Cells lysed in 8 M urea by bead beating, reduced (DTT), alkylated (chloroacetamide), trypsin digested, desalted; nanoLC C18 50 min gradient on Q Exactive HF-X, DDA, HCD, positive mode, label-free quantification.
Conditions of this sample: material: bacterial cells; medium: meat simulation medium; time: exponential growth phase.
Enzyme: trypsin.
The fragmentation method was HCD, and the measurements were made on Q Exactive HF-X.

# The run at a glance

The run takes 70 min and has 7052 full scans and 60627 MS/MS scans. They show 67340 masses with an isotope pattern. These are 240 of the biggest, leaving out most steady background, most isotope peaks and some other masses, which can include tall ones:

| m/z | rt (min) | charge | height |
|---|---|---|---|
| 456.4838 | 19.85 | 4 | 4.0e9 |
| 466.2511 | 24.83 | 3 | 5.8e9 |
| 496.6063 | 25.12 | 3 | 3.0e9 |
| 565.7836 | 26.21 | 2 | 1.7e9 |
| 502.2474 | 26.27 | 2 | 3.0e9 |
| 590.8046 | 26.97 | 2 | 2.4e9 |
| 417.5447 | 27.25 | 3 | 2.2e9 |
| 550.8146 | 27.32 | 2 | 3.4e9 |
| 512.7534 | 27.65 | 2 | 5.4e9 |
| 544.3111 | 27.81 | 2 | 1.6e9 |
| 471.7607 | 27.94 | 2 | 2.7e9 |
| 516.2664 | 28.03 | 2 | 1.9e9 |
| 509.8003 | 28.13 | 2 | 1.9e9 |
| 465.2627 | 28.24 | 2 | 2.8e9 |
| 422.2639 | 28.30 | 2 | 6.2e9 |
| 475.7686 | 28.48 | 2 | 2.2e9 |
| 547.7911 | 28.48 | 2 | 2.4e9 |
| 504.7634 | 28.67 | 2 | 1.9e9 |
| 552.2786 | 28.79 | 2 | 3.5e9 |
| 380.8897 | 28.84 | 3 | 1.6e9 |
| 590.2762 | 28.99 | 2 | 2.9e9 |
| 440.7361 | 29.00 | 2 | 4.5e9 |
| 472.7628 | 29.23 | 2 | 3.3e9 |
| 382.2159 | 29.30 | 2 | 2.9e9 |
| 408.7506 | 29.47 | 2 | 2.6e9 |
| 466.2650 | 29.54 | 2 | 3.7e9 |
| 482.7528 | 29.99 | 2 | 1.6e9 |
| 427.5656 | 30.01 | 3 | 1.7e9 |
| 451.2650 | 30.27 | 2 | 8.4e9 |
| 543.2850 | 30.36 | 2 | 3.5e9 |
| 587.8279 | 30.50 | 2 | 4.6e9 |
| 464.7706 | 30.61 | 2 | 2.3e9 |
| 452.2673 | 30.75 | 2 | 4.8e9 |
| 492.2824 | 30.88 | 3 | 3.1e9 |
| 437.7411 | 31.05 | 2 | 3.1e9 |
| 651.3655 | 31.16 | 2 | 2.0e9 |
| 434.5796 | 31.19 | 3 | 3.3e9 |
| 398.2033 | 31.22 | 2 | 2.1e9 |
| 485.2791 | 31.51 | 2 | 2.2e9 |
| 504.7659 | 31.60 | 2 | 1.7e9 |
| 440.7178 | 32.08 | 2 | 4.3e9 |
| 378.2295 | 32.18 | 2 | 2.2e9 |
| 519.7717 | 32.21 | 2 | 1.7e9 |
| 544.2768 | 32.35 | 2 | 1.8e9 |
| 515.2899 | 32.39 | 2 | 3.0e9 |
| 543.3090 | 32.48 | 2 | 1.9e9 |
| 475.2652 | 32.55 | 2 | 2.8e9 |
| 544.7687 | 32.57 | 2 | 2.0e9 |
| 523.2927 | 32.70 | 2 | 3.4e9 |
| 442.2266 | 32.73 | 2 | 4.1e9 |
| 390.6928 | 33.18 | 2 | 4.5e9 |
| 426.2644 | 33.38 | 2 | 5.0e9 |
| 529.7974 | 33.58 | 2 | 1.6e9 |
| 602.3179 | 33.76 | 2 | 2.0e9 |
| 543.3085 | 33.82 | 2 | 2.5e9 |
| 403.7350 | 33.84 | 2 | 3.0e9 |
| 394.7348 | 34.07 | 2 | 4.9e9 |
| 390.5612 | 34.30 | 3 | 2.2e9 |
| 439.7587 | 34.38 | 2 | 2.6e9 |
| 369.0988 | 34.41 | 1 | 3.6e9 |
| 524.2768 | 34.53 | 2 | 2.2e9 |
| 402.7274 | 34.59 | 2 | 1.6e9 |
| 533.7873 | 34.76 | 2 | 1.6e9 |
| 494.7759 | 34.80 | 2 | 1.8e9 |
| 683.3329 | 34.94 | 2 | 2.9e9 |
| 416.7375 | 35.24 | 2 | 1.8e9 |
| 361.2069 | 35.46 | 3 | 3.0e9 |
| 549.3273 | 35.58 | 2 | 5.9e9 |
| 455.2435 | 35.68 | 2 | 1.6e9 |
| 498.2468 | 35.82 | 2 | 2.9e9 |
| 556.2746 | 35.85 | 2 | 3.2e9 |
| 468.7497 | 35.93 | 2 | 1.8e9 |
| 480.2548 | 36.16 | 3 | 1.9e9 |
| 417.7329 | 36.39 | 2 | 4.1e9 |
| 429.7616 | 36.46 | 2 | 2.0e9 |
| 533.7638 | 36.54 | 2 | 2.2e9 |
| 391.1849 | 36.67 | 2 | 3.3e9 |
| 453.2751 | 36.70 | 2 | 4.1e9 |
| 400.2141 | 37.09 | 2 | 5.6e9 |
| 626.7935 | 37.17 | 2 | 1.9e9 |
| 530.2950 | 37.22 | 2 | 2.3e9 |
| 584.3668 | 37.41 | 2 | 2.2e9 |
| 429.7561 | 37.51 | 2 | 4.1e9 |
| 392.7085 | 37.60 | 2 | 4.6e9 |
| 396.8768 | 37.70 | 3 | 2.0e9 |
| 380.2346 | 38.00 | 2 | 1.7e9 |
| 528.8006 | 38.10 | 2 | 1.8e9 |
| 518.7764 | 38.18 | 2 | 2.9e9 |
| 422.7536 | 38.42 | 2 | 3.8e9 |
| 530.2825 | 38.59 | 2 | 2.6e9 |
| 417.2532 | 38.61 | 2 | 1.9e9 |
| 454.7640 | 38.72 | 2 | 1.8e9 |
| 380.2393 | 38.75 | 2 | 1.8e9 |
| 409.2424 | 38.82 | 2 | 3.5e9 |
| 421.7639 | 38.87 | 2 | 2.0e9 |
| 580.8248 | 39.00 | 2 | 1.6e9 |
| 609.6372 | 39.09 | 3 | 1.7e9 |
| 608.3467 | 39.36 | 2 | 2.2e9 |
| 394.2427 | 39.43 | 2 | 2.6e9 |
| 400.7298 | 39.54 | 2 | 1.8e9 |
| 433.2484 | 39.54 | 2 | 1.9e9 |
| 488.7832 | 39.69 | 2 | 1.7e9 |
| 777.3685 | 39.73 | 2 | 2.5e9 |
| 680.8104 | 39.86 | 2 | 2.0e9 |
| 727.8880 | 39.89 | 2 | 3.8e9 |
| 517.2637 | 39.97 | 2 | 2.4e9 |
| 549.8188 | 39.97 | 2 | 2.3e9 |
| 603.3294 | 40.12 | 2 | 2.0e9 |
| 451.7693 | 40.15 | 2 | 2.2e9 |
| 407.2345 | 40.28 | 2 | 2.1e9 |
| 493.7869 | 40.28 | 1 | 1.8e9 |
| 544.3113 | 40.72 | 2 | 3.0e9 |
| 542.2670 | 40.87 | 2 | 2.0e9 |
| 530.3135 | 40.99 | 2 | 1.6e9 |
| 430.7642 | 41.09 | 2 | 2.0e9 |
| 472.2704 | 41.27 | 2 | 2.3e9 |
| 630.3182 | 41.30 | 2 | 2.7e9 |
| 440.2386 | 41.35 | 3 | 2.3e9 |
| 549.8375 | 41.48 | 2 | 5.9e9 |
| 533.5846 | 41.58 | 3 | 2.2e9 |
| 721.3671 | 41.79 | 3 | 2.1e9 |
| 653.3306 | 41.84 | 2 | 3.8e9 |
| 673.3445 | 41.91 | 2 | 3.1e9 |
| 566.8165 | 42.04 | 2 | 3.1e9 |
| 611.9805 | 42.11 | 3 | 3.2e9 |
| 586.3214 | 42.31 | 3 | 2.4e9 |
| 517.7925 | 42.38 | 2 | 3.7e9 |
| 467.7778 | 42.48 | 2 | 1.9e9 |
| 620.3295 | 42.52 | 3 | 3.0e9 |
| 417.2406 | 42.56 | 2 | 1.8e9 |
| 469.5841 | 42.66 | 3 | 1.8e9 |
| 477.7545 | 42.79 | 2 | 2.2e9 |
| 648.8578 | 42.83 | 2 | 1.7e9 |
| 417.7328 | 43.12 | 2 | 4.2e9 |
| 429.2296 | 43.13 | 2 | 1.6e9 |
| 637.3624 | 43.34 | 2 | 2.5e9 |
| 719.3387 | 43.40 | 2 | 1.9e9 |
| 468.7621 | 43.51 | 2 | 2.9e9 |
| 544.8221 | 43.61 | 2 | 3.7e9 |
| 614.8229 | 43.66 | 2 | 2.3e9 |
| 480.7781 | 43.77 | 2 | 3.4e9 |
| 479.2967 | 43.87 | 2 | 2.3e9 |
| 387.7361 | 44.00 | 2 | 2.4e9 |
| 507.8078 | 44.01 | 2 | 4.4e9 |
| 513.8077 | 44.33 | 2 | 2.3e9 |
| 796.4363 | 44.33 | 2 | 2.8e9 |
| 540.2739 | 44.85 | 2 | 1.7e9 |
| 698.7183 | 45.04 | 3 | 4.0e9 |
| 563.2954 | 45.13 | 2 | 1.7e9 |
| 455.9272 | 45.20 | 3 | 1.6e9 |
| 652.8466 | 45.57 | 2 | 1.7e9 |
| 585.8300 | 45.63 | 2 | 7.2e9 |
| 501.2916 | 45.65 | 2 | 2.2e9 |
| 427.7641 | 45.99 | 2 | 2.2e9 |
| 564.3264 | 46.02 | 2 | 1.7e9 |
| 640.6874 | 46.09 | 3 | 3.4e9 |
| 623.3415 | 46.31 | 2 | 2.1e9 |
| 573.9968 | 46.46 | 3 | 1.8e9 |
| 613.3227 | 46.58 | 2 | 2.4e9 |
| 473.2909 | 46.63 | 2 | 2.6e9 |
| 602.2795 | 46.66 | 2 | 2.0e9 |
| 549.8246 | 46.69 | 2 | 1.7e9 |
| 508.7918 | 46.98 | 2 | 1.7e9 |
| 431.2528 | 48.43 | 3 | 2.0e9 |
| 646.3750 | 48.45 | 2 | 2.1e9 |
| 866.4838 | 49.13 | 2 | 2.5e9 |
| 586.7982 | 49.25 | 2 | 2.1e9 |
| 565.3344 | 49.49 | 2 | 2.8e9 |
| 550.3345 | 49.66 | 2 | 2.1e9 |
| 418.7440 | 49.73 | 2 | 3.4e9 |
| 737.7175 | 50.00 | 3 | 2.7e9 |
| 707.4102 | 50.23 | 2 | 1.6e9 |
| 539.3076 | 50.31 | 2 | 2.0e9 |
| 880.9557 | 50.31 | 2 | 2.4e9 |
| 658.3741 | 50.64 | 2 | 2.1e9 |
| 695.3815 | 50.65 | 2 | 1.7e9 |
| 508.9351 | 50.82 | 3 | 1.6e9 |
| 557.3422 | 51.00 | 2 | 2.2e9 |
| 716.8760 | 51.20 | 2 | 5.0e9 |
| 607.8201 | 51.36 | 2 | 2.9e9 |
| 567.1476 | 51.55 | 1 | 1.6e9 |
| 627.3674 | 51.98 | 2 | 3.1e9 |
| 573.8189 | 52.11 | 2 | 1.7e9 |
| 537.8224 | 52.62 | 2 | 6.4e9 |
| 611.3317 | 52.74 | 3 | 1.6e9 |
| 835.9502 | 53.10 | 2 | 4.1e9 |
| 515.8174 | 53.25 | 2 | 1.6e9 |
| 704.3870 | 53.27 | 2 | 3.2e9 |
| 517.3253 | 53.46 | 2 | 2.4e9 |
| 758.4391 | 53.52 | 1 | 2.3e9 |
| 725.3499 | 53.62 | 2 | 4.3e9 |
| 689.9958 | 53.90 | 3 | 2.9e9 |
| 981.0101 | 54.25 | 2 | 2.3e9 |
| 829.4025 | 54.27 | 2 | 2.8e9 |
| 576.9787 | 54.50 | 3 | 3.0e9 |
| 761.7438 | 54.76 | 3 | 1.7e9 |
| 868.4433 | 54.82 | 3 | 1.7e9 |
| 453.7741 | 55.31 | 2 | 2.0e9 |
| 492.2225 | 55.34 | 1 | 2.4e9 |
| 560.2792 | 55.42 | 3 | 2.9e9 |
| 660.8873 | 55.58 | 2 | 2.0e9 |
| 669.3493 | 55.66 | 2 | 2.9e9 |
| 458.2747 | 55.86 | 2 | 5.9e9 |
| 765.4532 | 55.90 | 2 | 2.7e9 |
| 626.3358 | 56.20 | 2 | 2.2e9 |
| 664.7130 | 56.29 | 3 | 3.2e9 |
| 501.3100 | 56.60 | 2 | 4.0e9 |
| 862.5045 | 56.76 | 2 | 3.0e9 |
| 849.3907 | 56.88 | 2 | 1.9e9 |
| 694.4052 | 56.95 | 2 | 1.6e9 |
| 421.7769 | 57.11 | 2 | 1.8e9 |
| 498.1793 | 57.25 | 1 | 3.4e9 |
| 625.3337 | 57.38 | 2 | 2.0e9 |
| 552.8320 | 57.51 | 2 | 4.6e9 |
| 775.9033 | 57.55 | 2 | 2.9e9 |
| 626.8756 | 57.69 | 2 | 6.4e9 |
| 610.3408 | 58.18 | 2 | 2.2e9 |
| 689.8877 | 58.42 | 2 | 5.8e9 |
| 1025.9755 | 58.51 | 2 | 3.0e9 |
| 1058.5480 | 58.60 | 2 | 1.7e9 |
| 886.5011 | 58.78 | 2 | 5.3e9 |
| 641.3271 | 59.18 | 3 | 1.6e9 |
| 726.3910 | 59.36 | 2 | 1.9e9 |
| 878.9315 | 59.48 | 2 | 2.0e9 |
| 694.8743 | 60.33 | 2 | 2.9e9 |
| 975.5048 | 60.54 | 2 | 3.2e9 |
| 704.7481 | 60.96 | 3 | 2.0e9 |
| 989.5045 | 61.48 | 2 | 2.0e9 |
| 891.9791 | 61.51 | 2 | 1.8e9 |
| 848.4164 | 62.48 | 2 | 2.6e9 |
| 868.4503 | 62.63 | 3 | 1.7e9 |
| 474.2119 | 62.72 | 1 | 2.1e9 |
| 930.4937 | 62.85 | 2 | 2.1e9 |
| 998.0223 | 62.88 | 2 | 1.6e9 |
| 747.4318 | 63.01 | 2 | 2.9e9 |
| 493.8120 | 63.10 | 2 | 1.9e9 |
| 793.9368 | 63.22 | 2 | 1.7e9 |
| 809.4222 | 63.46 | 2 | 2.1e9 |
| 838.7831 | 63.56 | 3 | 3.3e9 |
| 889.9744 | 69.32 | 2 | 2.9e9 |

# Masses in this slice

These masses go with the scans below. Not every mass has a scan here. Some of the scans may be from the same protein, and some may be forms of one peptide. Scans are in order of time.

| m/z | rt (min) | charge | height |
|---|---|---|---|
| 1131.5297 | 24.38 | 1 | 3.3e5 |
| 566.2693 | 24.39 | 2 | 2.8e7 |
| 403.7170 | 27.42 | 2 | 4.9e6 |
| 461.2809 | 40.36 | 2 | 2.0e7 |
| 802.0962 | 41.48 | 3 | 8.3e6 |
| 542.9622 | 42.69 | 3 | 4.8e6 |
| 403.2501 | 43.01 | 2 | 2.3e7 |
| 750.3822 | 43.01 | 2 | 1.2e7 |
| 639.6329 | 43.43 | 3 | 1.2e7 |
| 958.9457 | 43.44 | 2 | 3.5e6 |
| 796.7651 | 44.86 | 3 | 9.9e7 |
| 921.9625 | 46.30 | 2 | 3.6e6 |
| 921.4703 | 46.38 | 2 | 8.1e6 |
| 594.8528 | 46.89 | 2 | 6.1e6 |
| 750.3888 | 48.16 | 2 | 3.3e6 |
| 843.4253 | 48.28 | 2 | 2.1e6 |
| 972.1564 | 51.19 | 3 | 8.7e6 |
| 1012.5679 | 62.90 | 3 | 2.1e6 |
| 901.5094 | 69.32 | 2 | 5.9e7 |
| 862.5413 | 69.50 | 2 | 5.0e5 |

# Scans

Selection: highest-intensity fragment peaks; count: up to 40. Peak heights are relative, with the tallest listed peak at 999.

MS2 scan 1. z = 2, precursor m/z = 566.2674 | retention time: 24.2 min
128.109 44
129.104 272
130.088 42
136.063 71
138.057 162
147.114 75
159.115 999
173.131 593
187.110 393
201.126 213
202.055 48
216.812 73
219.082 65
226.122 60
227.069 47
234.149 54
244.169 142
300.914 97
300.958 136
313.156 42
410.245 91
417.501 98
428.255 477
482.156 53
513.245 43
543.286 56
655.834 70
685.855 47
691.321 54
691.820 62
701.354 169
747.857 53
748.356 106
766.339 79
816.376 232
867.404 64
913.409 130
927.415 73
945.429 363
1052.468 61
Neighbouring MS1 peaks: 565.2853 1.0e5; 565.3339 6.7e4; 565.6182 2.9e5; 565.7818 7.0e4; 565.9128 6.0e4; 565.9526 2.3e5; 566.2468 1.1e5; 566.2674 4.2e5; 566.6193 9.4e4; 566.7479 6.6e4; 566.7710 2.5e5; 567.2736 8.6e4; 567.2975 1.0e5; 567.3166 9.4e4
Leading candidate: SVEDGTDPSPK 99%
Assignments:
129.104: y1-H2O
130.088: y1-NH3
147.114: y1
159.115: a2
187.110: b2
244.169: y2
410.245: y4-H2O
428.255: y4
543.286: y5
701.354: y7
816.376: y8
927.415: y9-H2O
945.429: y9

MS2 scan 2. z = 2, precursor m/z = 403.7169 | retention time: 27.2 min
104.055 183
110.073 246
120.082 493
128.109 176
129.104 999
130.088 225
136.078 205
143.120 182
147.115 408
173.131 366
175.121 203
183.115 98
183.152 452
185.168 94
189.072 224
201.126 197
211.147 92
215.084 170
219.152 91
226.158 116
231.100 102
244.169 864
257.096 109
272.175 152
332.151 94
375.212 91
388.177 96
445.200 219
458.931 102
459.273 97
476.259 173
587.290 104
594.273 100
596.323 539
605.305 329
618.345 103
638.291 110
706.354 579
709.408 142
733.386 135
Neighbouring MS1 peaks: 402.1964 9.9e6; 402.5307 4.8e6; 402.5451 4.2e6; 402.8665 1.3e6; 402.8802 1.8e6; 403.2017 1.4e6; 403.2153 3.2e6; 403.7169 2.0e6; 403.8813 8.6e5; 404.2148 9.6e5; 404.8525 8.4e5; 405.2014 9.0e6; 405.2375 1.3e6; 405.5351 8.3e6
Leading candidate: VTETMPK selected as M+1 99%
Assignments:
104.055: immonium M
129.104: y1-H2O
130.088: y1-NH3
147.115: y1
173.131: a2
183.115: b2-H2O
201.126: b2
226.158: y2-H2O
244.169: y2
332.151: int TET
375.212: y3
476.259: y4
587.290: y5-H2O
605.305: y5
706.354: y6

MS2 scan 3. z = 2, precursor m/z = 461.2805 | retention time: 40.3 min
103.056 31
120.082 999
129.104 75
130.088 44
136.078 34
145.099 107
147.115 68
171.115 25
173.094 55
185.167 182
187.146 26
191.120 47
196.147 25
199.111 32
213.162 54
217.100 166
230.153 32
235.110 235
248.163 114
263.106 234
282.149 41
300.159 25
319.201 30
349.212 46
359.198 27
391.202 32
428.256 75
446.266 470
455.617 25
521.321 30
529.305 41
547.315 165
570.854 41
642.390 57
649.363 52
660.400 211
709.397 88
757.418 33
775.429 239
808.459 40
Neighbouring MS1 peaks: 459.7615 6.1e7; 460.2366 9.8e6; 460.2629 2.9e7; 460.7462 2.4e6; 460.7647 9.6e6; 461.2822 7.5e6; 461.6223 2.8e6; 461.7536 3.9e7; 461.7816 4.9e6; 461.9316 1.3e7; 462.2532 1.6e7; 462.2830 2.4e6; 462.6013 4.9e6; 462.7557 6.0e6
Leading candidate: LVNYLATK 99%
Assignments:
129.104: y1-H2O
130.088: y1-NH3
136.078: immonium Y
147.115: y1
185.167: a2
213.162: b2
230.153: y2-H2O
248.163: y2
319.201: y3
391.202: int NYL
709.397: y6
808.459: y7

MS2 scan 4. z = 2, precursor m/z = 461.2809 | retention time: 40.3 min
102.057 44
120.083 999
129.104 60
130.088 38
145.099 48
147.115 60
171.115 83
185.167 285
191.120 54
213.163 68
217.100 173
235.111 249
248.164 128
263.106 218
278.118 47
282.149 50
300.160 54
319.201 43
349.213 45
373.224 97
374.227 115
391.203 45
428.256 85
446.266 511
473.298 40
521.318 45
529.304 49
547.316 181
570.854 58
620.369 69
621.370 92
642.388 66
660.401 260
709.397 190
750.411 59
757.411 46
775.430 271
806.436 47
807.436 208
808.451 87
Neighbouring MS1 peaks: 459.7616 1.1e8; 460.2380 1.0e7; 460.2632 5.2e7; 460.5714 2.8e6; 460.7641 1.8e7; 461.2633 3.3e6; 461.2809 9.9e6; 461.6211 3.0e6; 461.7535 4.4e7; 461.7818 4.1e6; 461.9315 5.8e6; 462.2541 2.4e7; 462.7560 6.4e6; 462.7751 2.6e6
The same precursor as scan 3 and at about the same time. Shared peaks include that scan's b2, y1, y2, y3 and y6.
Leading candidate: LVNYLATK 98%
Assignments:
129.104: y1-H2O
130.088: y1-NH3
147.115: y1
185.167: a2
213.163: b2
248.164: y2
319.201: y3
391.203: int NYL
709.397: y6

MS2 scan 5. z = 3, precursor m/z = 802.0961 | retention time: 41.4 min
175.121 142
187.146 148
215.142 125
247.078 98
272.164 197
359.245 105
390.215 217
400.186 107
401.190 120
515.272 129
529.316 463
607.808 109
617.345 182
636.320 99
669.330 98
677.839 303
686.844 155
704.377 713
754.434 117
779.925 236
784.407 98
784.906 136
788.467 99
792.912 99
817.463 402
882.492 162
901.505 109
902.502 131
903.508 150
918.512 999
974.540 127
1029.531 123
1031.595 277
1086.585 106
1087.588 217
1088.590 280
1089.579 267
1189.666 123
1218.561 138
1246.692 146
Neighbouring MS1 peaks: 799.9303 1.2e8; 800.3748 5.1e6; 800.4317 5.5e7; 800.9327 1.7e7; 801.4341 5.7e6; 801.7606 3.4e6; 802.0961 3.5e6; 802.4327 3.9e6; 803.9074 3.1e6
Leading candidate: TGTIRPQQM(ox)QGGTITISNLGSAR selected as M+1 99%
Assignments:
175.121: y1
187.146: int TI-CO
215.142: int TI
272.164: int GTI
390.215: y4
515.272: b9++
529.316: b5
607.808: b11++
617.345: y6
636.320: b12++
677.839: b13-H2O++
686.844: b13++
704.377: y7
754.434: b7
784.906: b15-H2O++
817.463: y8
882.492: b8
918.512: y9
1029.531: b9
1031.595: y10
1189.666: y12
1246.692: y13

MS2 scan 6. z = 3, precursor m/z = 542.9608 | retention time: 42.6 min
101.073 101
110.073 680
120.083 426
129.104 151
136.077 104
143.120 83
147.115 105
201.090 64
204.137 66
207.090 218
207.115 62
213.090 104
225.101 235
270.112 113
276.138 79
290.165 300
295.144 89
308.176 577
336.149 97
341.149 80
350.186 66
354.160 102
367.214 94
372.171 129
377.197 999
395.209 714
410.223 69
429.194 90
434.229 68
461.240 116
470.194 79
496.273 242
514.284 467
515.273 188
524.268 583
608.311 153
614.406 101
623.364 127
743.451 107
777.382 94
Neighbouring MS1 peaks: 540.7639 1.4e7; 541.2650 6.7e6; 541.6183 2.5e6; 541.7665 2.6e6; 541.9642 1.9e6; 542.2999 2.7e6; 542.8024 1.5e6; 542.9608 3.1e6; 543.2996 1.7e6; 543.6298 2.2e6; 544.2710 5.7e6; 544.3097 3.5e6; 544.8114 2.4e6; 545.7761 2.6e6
Leading candidate: KISFFVQNTQATDK 90%
Assignments:
120.083: immonium F
129.104: y1-H2O
147.115: y1
434.229: y4
623.364: b5
777.382: y7

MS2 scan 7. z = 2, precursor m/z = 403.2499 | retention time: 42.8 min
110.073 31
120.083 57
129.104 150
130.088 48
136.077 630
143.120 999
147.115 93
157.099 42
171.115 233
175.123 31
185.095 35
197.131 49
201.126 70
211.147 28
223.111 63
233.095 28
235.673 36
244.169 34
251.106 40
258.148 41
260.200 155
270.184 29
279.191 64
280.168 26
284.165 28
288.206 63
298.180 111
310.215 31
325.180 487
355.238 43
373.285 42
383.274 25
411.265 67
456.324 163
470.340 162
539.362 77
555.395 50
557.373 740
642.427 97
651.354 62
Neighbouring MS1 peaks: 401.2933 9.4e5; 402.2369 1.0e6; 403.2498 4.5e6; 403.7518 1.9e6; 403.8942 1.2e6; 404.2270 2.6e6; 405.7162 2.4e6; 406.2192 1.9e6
Leading candidate: YSVPVLK 99%
Assignments:
129.104: y1-H2O
130.088: y1-NH3
136.077: immonium Y
147.115: y1
223.111: a2
233.095: b2-H2O
251.106: b2
260.200: y2
284.165: int SVP
310.215: int PVL
456.324: y4
555.395: y5
642.427: y6

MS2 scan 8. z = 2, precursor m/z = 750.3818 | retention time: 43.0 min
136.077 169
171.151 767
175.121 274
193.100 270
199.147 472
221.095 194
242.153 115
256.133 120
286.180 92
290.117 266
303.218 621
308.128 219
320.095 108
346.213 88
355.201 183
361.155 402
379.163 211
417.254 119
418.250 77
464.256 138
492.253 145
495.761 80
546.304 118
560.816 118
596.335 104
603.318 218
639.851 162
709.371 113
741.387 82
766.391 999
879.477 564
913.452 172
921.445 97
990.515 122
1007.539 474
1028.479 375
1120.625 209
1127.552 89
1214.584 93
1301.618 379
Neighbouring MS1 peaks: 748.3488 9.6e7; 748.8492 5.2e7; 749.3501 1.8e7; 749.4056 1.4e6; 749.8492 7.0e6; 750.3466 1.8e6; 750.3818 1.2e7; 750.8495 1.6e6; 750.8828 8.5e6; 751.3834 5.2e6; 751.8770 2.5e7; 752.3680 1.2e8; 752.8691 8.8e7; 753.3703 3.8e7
Leading candidate: VVSSVDFYGEAAQK 99%
Assignments:
136.077: immonium Y
171.151: a2
199.147: b2
286.180: b3
346.213: y3
355.201: b4-H2O
417.254: y4
603.318: y6
913.452: y8
1028.479: y9
1127.552: y10
1214.584: y11
1301.618: y12

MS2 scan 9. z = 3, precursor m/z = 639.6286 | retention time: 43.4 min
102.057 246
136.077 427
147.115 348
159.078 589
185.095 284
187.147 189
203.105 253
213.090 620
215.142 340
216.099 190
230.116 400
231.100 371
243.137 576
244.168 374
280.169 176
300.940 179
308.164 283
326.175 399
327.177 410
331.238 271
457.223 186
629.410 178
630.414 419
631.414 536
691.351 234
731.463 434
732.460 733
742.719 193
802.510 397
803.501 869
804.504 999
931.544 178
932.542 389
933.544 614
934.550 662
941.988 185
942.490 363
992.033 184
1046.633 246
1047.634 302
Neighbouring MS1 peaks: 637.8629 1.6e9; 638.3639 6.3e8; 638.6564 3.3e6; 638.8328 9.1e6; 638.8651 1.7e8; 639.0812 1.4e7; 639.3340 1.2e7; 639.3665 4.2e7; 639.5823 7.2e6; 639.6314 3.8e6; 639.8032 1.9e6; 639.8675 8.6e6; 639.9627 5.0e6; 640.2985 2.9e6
Leading candidate: DGDNPHLWYQSQTMPK 60%
Assignments:
136.077: immonium Y
147.115: y1
230.116: y4-NH3++
244.168: y2
691.351: y6

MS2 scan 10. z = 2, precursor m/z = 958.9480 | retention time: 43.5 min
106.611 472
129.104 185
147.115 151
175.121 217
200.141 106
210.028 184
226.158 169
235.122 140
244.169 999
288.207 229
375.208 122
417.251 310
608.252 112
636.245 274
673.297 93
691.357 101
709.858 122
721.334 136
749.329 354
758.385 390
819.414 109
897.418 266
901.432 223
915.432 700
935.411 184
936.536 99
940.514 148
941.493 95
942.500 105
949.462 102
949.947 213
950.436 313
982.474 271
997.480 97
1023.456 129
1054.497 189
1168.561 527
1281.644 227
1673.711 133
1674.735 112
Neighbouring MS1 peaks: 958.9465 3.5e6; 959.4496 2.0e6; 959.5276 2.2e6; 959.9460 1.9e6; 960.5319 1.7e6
Leading candidate: DGDNPHLWYQSQTMPK 99%
Assignments:
129.104: y1-H2O
147.115: y1
226.158: y2-H2O
235.122: int PH
244.169: y2
375.208: y3
608.252: a6
636.245: b6
691.357: y6
709.858: y11++
721.334: a7
749.329: b7
758.385: y12++
819.414: y7
901.432: y15++
935.411: b8
949.947: precursor-H2O++
950.436: precursor-NH3++
982.474: y8
1168.561: y9
1281.644: y10
1673.711: b14

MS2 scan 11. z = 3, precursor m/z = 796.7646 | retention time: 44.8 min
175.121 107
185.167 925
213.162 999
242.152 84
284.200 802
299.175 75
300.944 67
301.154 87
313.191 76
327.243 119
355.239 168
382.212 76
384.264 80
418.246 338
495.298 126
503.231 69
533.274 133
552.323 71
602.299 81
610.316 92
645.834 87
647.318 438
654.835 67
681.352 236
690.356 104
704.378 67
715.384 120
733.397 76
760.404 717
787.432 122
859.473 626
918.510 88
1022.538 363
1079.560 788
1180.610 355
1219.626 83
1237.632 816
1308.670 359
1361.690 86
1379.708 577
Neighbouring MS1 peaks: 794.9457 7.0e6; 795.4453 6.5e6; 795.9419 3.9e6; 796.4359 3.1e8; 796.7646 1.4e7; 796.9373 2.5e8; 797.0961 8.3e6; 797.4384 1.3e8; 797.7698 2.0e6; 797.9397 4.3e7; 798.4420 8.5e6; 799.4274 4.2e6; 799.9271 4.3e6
Leading candidate: unidentified

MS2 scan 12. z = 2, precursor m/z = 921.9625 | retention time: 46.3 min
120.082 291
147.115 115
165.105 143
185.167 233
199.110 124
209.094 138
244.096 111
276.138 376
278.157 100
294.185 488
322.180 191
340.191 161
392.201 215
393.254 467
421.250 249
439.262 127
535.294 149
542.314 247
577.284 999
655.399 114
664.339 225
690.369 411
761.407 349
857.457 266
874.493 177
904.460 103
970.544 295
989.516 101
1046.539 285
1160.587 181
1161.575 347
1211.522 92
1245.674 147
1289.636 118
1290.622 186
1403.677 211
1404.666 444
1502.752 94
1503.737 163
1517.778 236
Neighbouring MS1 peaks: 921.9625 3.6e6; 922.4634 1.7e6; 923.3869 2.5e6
Leading candidate: EPIVNEN(deam)GDLAIGQNMK 95%
Assignments:
147.115: y1
199.110: a2
209.094: b2-H2O
244.096: int NE
278.157: y2
322.180: b3-H2O
340.191: b3
392.201: y3
421.250: b4-H2O
439.262: b4
535.294: b5-H2O
577.284: y5
664.339: b6-H2O
690.369: y6
761.407: y7
857.457: y8-NH3
874.493: y8
989.516: y9
1046.539: y10
1161.575: y11
1290.622: y12
1404.666: y13
1503.737: y14

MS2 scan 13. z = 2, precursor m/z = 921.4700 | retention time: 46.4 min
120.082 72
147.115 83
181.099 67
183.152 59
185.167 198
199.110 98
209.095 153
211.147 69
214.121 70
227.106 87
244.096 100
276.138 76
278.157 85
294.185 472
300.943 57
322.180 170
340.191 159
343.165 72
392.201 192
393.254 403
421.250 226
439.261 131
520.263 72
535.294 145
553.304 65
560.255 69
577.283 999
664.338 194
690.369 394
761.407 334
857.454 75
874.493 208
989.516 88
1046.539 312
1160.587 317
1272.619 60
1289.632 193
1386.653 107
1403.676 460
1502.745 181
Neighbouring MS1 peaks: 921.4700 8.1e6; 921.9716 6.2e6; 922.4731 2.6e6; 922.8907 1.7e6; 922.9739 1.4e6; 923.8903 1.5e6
Compared with scan 12, the neutral mass is about 0.98 Da lighter. Shared peaks include that scan's y2, y3, y5, y6, y7, y8, y9 and y10. Shifted by that mass: that scan's y11 to 1160.587, y12 to 1289.632, y13 to 1403.676, y14 to 1502.745.
Leading candidate: EPIVNENGDLAIGQNMK 99%
Assignments:
147.115: y1
183.152: int PI-CO
199.110: a2
209.095: b2-H2O
211.147: int PI
214.121: int VN
227.106: b2
244.096: int NE
278.157: y2
322.180: b3-H2O
340.191: b3
343.165: int VNE
392.201: y3
421.250: b4-H2O
439.261: b4
520.263: y4
535.294: b5-H2O
553.304: b5
560.255: y5-NH3
577.283: y5
664.338: b6-H2O
690.369: y6
761.407: y7
874.493: y8
989.516: y9
1046.539: y10
1160.587: y11
1289.632: y12
1386.653: y13-NH3
1403.676: y13
1502.745: y14

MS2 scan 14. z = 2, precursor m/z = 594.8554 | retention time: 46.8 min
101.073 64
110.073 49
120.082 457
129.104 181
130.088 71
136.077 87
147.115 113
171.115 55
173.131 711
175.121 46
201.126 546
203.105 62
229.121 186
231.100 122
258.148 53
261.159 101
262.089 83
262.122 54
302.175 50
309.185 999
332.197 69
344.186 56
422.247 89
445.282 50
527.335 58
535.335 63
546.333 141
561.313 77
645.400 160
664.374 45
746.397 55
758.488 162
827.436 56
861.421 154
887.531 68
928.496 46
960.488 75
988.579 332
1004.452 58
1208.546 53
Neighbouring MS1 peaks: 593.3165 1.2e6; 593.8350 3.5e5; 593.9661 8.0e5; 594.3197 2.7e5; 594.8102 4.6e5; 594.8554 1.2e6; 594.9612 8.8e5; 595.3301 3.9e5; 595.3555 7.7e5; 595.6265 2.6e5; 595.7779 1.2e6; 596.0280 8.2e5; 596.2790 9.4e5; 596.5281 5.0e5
Leading candidate: TVTELVTLANK 99%
Assignments:
129.104: y1-H2O
130.088: y1-NH3
147.115: y1
173.131: a2
201.126: b2
203.105: int TE-CO
231.100: int TE
261.159: y2
302.175: b3
332.197: y3
344.186: int TEL
445.282: y4
546.333: y5
645.400: y6
758.488: y7
887.531: y8
988.579: y9

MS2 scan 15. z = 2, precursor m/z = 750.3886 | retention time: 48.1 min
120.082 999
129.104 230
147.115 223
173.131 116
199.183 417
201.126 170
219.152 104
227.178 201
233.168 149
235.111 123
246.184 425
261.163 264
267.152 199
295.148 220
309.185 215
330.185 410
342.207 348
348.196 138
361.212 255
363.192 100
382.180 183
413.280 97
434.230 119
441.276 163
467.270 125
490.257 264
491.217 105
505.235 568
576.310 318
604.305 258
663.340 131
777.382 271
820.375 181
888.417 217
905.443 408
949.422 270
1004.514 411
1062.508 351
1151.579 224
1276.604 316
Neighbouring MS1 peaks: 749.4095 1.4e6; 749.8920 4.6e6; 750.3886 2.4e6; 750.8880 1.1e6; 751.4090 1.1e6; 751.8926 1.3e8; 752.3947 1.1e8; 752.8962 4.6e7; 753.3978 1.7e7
Leading candidate: ISFFVQNTQATDK selected as M+1 99%
Assignments:
120.082: immonium F
129.104: y1-H2O
147.115: y1
173.131: a2
201.126: b2
235.111: int SF
267.152: int FF-CO
295.148: int FF
330.185: b3-H2O
348.196: b3
363.192: y3
382.180: int SFF
434.230: y4
663.340: y6
777.382: y7
888.417: y8-NH3
905.443: y8
1004.514: y9
1151.579: y10

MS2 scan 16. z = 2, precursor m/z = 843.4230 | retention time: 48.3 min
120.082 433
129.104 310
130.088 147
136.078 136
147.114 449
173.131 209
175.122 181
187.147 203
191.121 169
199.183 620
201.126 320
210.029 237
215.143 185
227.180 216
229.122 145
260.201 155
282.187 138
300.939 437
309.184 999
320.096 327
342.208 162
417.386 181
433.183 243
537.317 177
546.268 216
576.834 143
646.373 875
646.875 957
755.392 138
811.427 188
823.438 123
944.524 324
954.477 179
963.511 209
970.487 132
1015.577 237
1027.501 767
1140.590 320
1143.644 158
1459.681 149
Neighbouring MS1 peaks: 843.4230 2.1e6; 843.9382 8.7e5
Leading candidate: LIDGM(ox)LGQSAM(ox)NYLK 90%
Assignments:
129.104: y1-H2O
130.088: y1-NH3
136.078: immonium Y
147.114: y1
199.183: a2
227.180: b2
260.201: y2
320.096: int DGM(ox)
342.208: b3
433.183: int IDGM(ox)
537.317: y4
546.268: b5
755.392: y6
811.427: precursor-CH4SO++
963.511: y9-CH4SO
970.487: y8
1027.501: y9
1140.590: y10
1459.681: y13

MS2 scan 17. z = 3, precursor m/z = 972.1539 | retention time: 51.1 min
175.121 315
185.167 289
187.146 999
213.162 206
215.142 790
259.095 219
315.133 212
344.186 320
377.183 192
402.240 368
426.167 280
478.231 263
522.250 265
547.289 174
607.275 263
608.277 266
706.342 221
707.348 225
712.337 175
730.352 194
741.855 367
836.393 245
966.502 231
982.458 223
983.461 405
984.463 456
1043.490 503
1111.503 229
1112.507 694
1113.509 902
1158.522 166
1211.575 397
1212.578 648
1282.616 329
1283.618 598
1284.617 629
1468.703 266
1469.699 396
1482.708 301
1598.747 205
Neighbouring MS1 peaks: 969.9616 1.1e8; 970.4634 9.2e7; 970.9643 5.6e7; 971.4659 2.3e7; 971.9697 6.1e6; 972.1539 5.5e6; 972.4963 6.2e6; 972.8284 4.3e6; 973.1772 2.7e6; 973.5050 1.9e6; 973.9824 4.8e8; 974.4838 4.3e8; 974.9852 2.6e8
Leading candidate: VLGNYGSVQSVITNPNIDPHDYEPSAK 60%
Assignments:
185.167: a2
213.162: b2
402.240: y4
522.250: y9++
547.289: b5
741.855: y13++
1043.490: y9
1158.522: y10
1482.708: y13

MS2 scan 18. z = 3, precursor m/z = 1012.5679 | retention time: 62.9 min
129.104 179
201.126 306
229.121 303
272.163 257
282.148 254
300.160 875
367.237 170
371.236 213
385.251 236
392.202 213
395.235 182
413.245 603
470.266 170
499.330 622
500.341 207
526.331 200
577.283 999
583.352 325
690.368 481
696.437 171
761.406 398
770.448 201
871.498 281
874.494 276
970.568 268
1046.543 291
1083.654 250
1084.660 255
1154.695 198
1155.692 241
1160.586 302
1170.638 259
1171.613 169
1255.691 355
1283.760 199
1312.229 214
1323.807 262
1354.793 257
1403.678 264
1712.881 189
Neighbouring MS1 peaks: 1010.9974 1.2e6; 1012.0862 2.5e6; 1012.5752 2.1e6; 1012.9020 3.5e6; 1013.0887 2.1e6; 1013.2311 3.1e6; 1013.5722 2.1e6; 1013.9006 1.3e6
Against scan 13, this peptide measures about 1193.76 Da heavier. Recurring here: scan 13's y3, y5, y6, y7, y8, y10, y11 and y13.
Leading candidate: EVAILGLGSILKEPIVNENGDLAIGQNMK 99%
Assignments:
129.104: y1-H2O
201.126: a2
229.121: b2
272.163: a3
282.148: b3-H2O
300.160: b3
371.236: int LKE
385.251: a4
392.202: y3
395.235: b4-H2O
413.245: b4
526.331: b5
577.283: y5
583.352: b6
690.368: y6
696.437: b7
761.406: y7
874.494: y8
1046.543: y10
1160.586: y11
1170.638: y22++
1255.691: y24++
1312.229: y25++
1323.807: b13
1403.678: y13
1712.881: y16

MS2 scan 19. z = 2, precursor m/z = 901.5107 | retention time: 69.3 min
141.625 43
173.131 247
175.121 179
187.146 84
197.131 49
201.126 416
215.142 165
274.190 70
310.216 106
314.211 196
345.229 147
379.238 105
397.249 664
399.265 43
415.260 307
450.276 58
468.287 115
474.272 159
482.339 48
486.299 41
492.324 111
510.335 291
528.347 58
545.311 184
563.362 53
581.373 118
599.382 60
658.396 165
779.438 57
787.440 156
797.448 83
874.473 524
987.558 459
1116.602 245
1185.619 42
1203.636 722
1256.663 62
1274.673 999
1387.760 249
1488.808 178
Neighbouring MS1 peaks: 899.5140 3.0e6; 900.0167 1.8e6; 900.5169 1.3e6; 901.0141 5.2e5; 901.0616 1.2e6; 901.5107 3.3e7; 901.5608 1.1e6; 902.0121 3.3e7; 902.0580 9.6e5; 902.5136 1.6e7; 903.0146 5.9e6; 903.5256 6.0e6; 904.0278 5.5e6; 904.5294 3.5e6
Leading candidate: SILTIASEISELAEAVR 99%
Assignments:
173.131: a2
175.121: y1
187.146: int LT-CO
197.131: int LT-H2O
201.126: b2
215.142: int LT
274.190: y2
314.211: b3
345.229: y3
397.249: b4-H2O
399.265: int LTIA
415.260: b4
474.272: y4
510.335: b5-H2O
528.347: b5
545.311: y5
581.373: b6-H2O
599.382: b6
658.396: y6
787.440: y7
797.448: b8-H2O
874.473: y8
987.558: y9
1116.602: y10
1185.619: y11-H2O
1203.636: y11
1256.663: y12-H2O
1274.673: y12
1387.760: y13
1488.808: y14

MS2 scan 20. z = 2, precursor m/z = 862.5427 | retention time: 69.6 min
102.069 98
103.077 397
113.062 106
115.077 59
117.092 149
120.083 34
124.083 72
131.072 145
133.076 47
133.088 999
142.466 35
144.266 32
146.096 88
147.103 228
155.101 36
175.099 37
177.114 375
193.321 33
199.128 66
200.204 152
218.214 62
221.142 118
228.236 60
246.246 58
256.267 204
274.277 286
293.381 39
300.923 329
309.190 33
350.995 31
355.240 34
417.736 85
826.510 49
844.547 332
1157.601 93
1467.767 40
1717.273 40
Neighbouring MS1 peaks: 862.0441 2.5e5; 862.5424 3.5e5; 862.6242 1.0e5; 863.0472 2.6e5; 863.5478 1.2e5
Leading candidate: none found

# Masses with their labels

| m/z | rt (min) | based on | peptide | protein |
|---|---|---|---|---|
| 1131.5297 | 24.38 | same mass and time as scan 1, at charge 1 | SVEDGTDPSPK | Metal ABC transporter solute-binding protein (A0AB35G1I9) |
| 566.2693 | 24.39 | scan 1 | SVEDGTDPSPK | Metal ABC transporter solute-binding protein (A0AB35G1I9) |
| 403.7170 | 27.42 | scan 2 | VTETMPK selected as M+1 | Metal ABC transporter solute-binding protein (A0AB35G1I9) |
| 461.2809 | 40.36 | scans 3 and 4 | LVNYLATK | Metal ABC transporter solute-binding protein (A0AB35G1I9) |
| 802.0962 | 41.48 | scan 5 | TGTIRPQQM(ox)QGGTITISNLGSAR selected as M+1 | Dihydrolipoamide acetyltransferase component of pyruvate dehydrogenase complex (A0AB35G0A4) |
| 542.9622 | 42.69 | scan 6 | KISFFVQNTQATDK | Metal ABC transporter solute-binding protein (A0AB35G1I9) |
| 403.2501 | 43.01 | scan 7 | YSVPVLK | Metal ABC transporter solute-binding protein (A0AB35G1I9) |
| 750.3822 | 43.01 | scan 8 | VVSSVDFYGEAAQK | Metal ABC transporter solute-binding protein (A0AB35G1I9) |
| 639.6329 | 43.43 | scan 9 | DGDNPHLWYQSQTMPK (uncertain) | Metal ABC transporter solute-binding protein (A0AB35G1I9), if the peptide is right |
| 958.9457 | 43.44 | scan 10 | DGDNPHLWYQSQTMPK | Metal ABC transporter solute-binding protein (A0AB35G1I9) |
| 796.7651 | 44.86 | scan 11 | unknown | - |
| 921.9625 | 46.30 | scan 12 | EPIVNEN(deam)GDLAIGQNMK | Dihydrolipoamide acetyltransferase component of pyruvate dehydrogenase complex (A0AB35G0A4) |
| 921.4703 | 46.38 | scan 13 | EPIVNENGDLAIGQNMK | Dihydrolipoamide acetyltransferase component of pyruvate dehydrogenase complex (A0AB35G0A4) |
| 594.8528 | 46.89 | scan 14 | TVTELVTLANK | Metal ABC transporter solute-binding protein (A0AB35G1I9) |
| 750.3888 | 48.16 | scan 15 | ISFFVQNTQATDK selected as M+1 | Metal ABC transporter solute-binding protein (A0AB35G1I9) |
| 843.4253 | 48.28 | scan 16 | LIDGM(ox)LGQSAM(ox)NYLK | Dihydrolipoamide acetyltransferase component of pyruvate dehydrogenase complex (A0AB35G0A4) |
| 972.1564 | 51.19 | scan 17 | VLGNYGSVQSVITNPNIDPHDYEPSAK (uncertain) | Metal ABC transporter solute-binding protein (A0AB35G1I9), if the peptide is right |
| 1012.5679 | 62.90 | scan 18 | EVAILGLGSILKEPIVNENGDLAIGQNMK | Dihydrolipoamide acetyltransferase component of pyruvate dehydrogenase complex (A0AB35G0A4) |
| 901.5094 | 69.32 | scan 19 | SILTIASEISELAEAVR | Dihydrolipoamide acetyltransferase component of pyruvate dehydrogenase complex (A0AB35G0A4) |
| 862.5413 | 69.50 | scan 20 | unknown | - |

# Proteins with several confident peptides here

- Scans 1, 2, 3, 4, 6, 7, 8, 10, 14 and 15: 9 peptides of Metal ABC transporter solute-binding protein (KII88_08305, A0AB35G1I9). These scans cover residues 41-54, 126-149, 217-227 and 240-278 of its 301 residues. Scans 9 and 17 may belong here too.
- Scans 5, 12, 13, 16, 18 and 19: 5 peptides of Dihydrolipoamide acetyltransferase component of pyruvate dehydrogenase complex (KII88_07210, A0AB35G0A4). These scans cover residues 312-351, 363-391 and 400-414 of its 427 residues.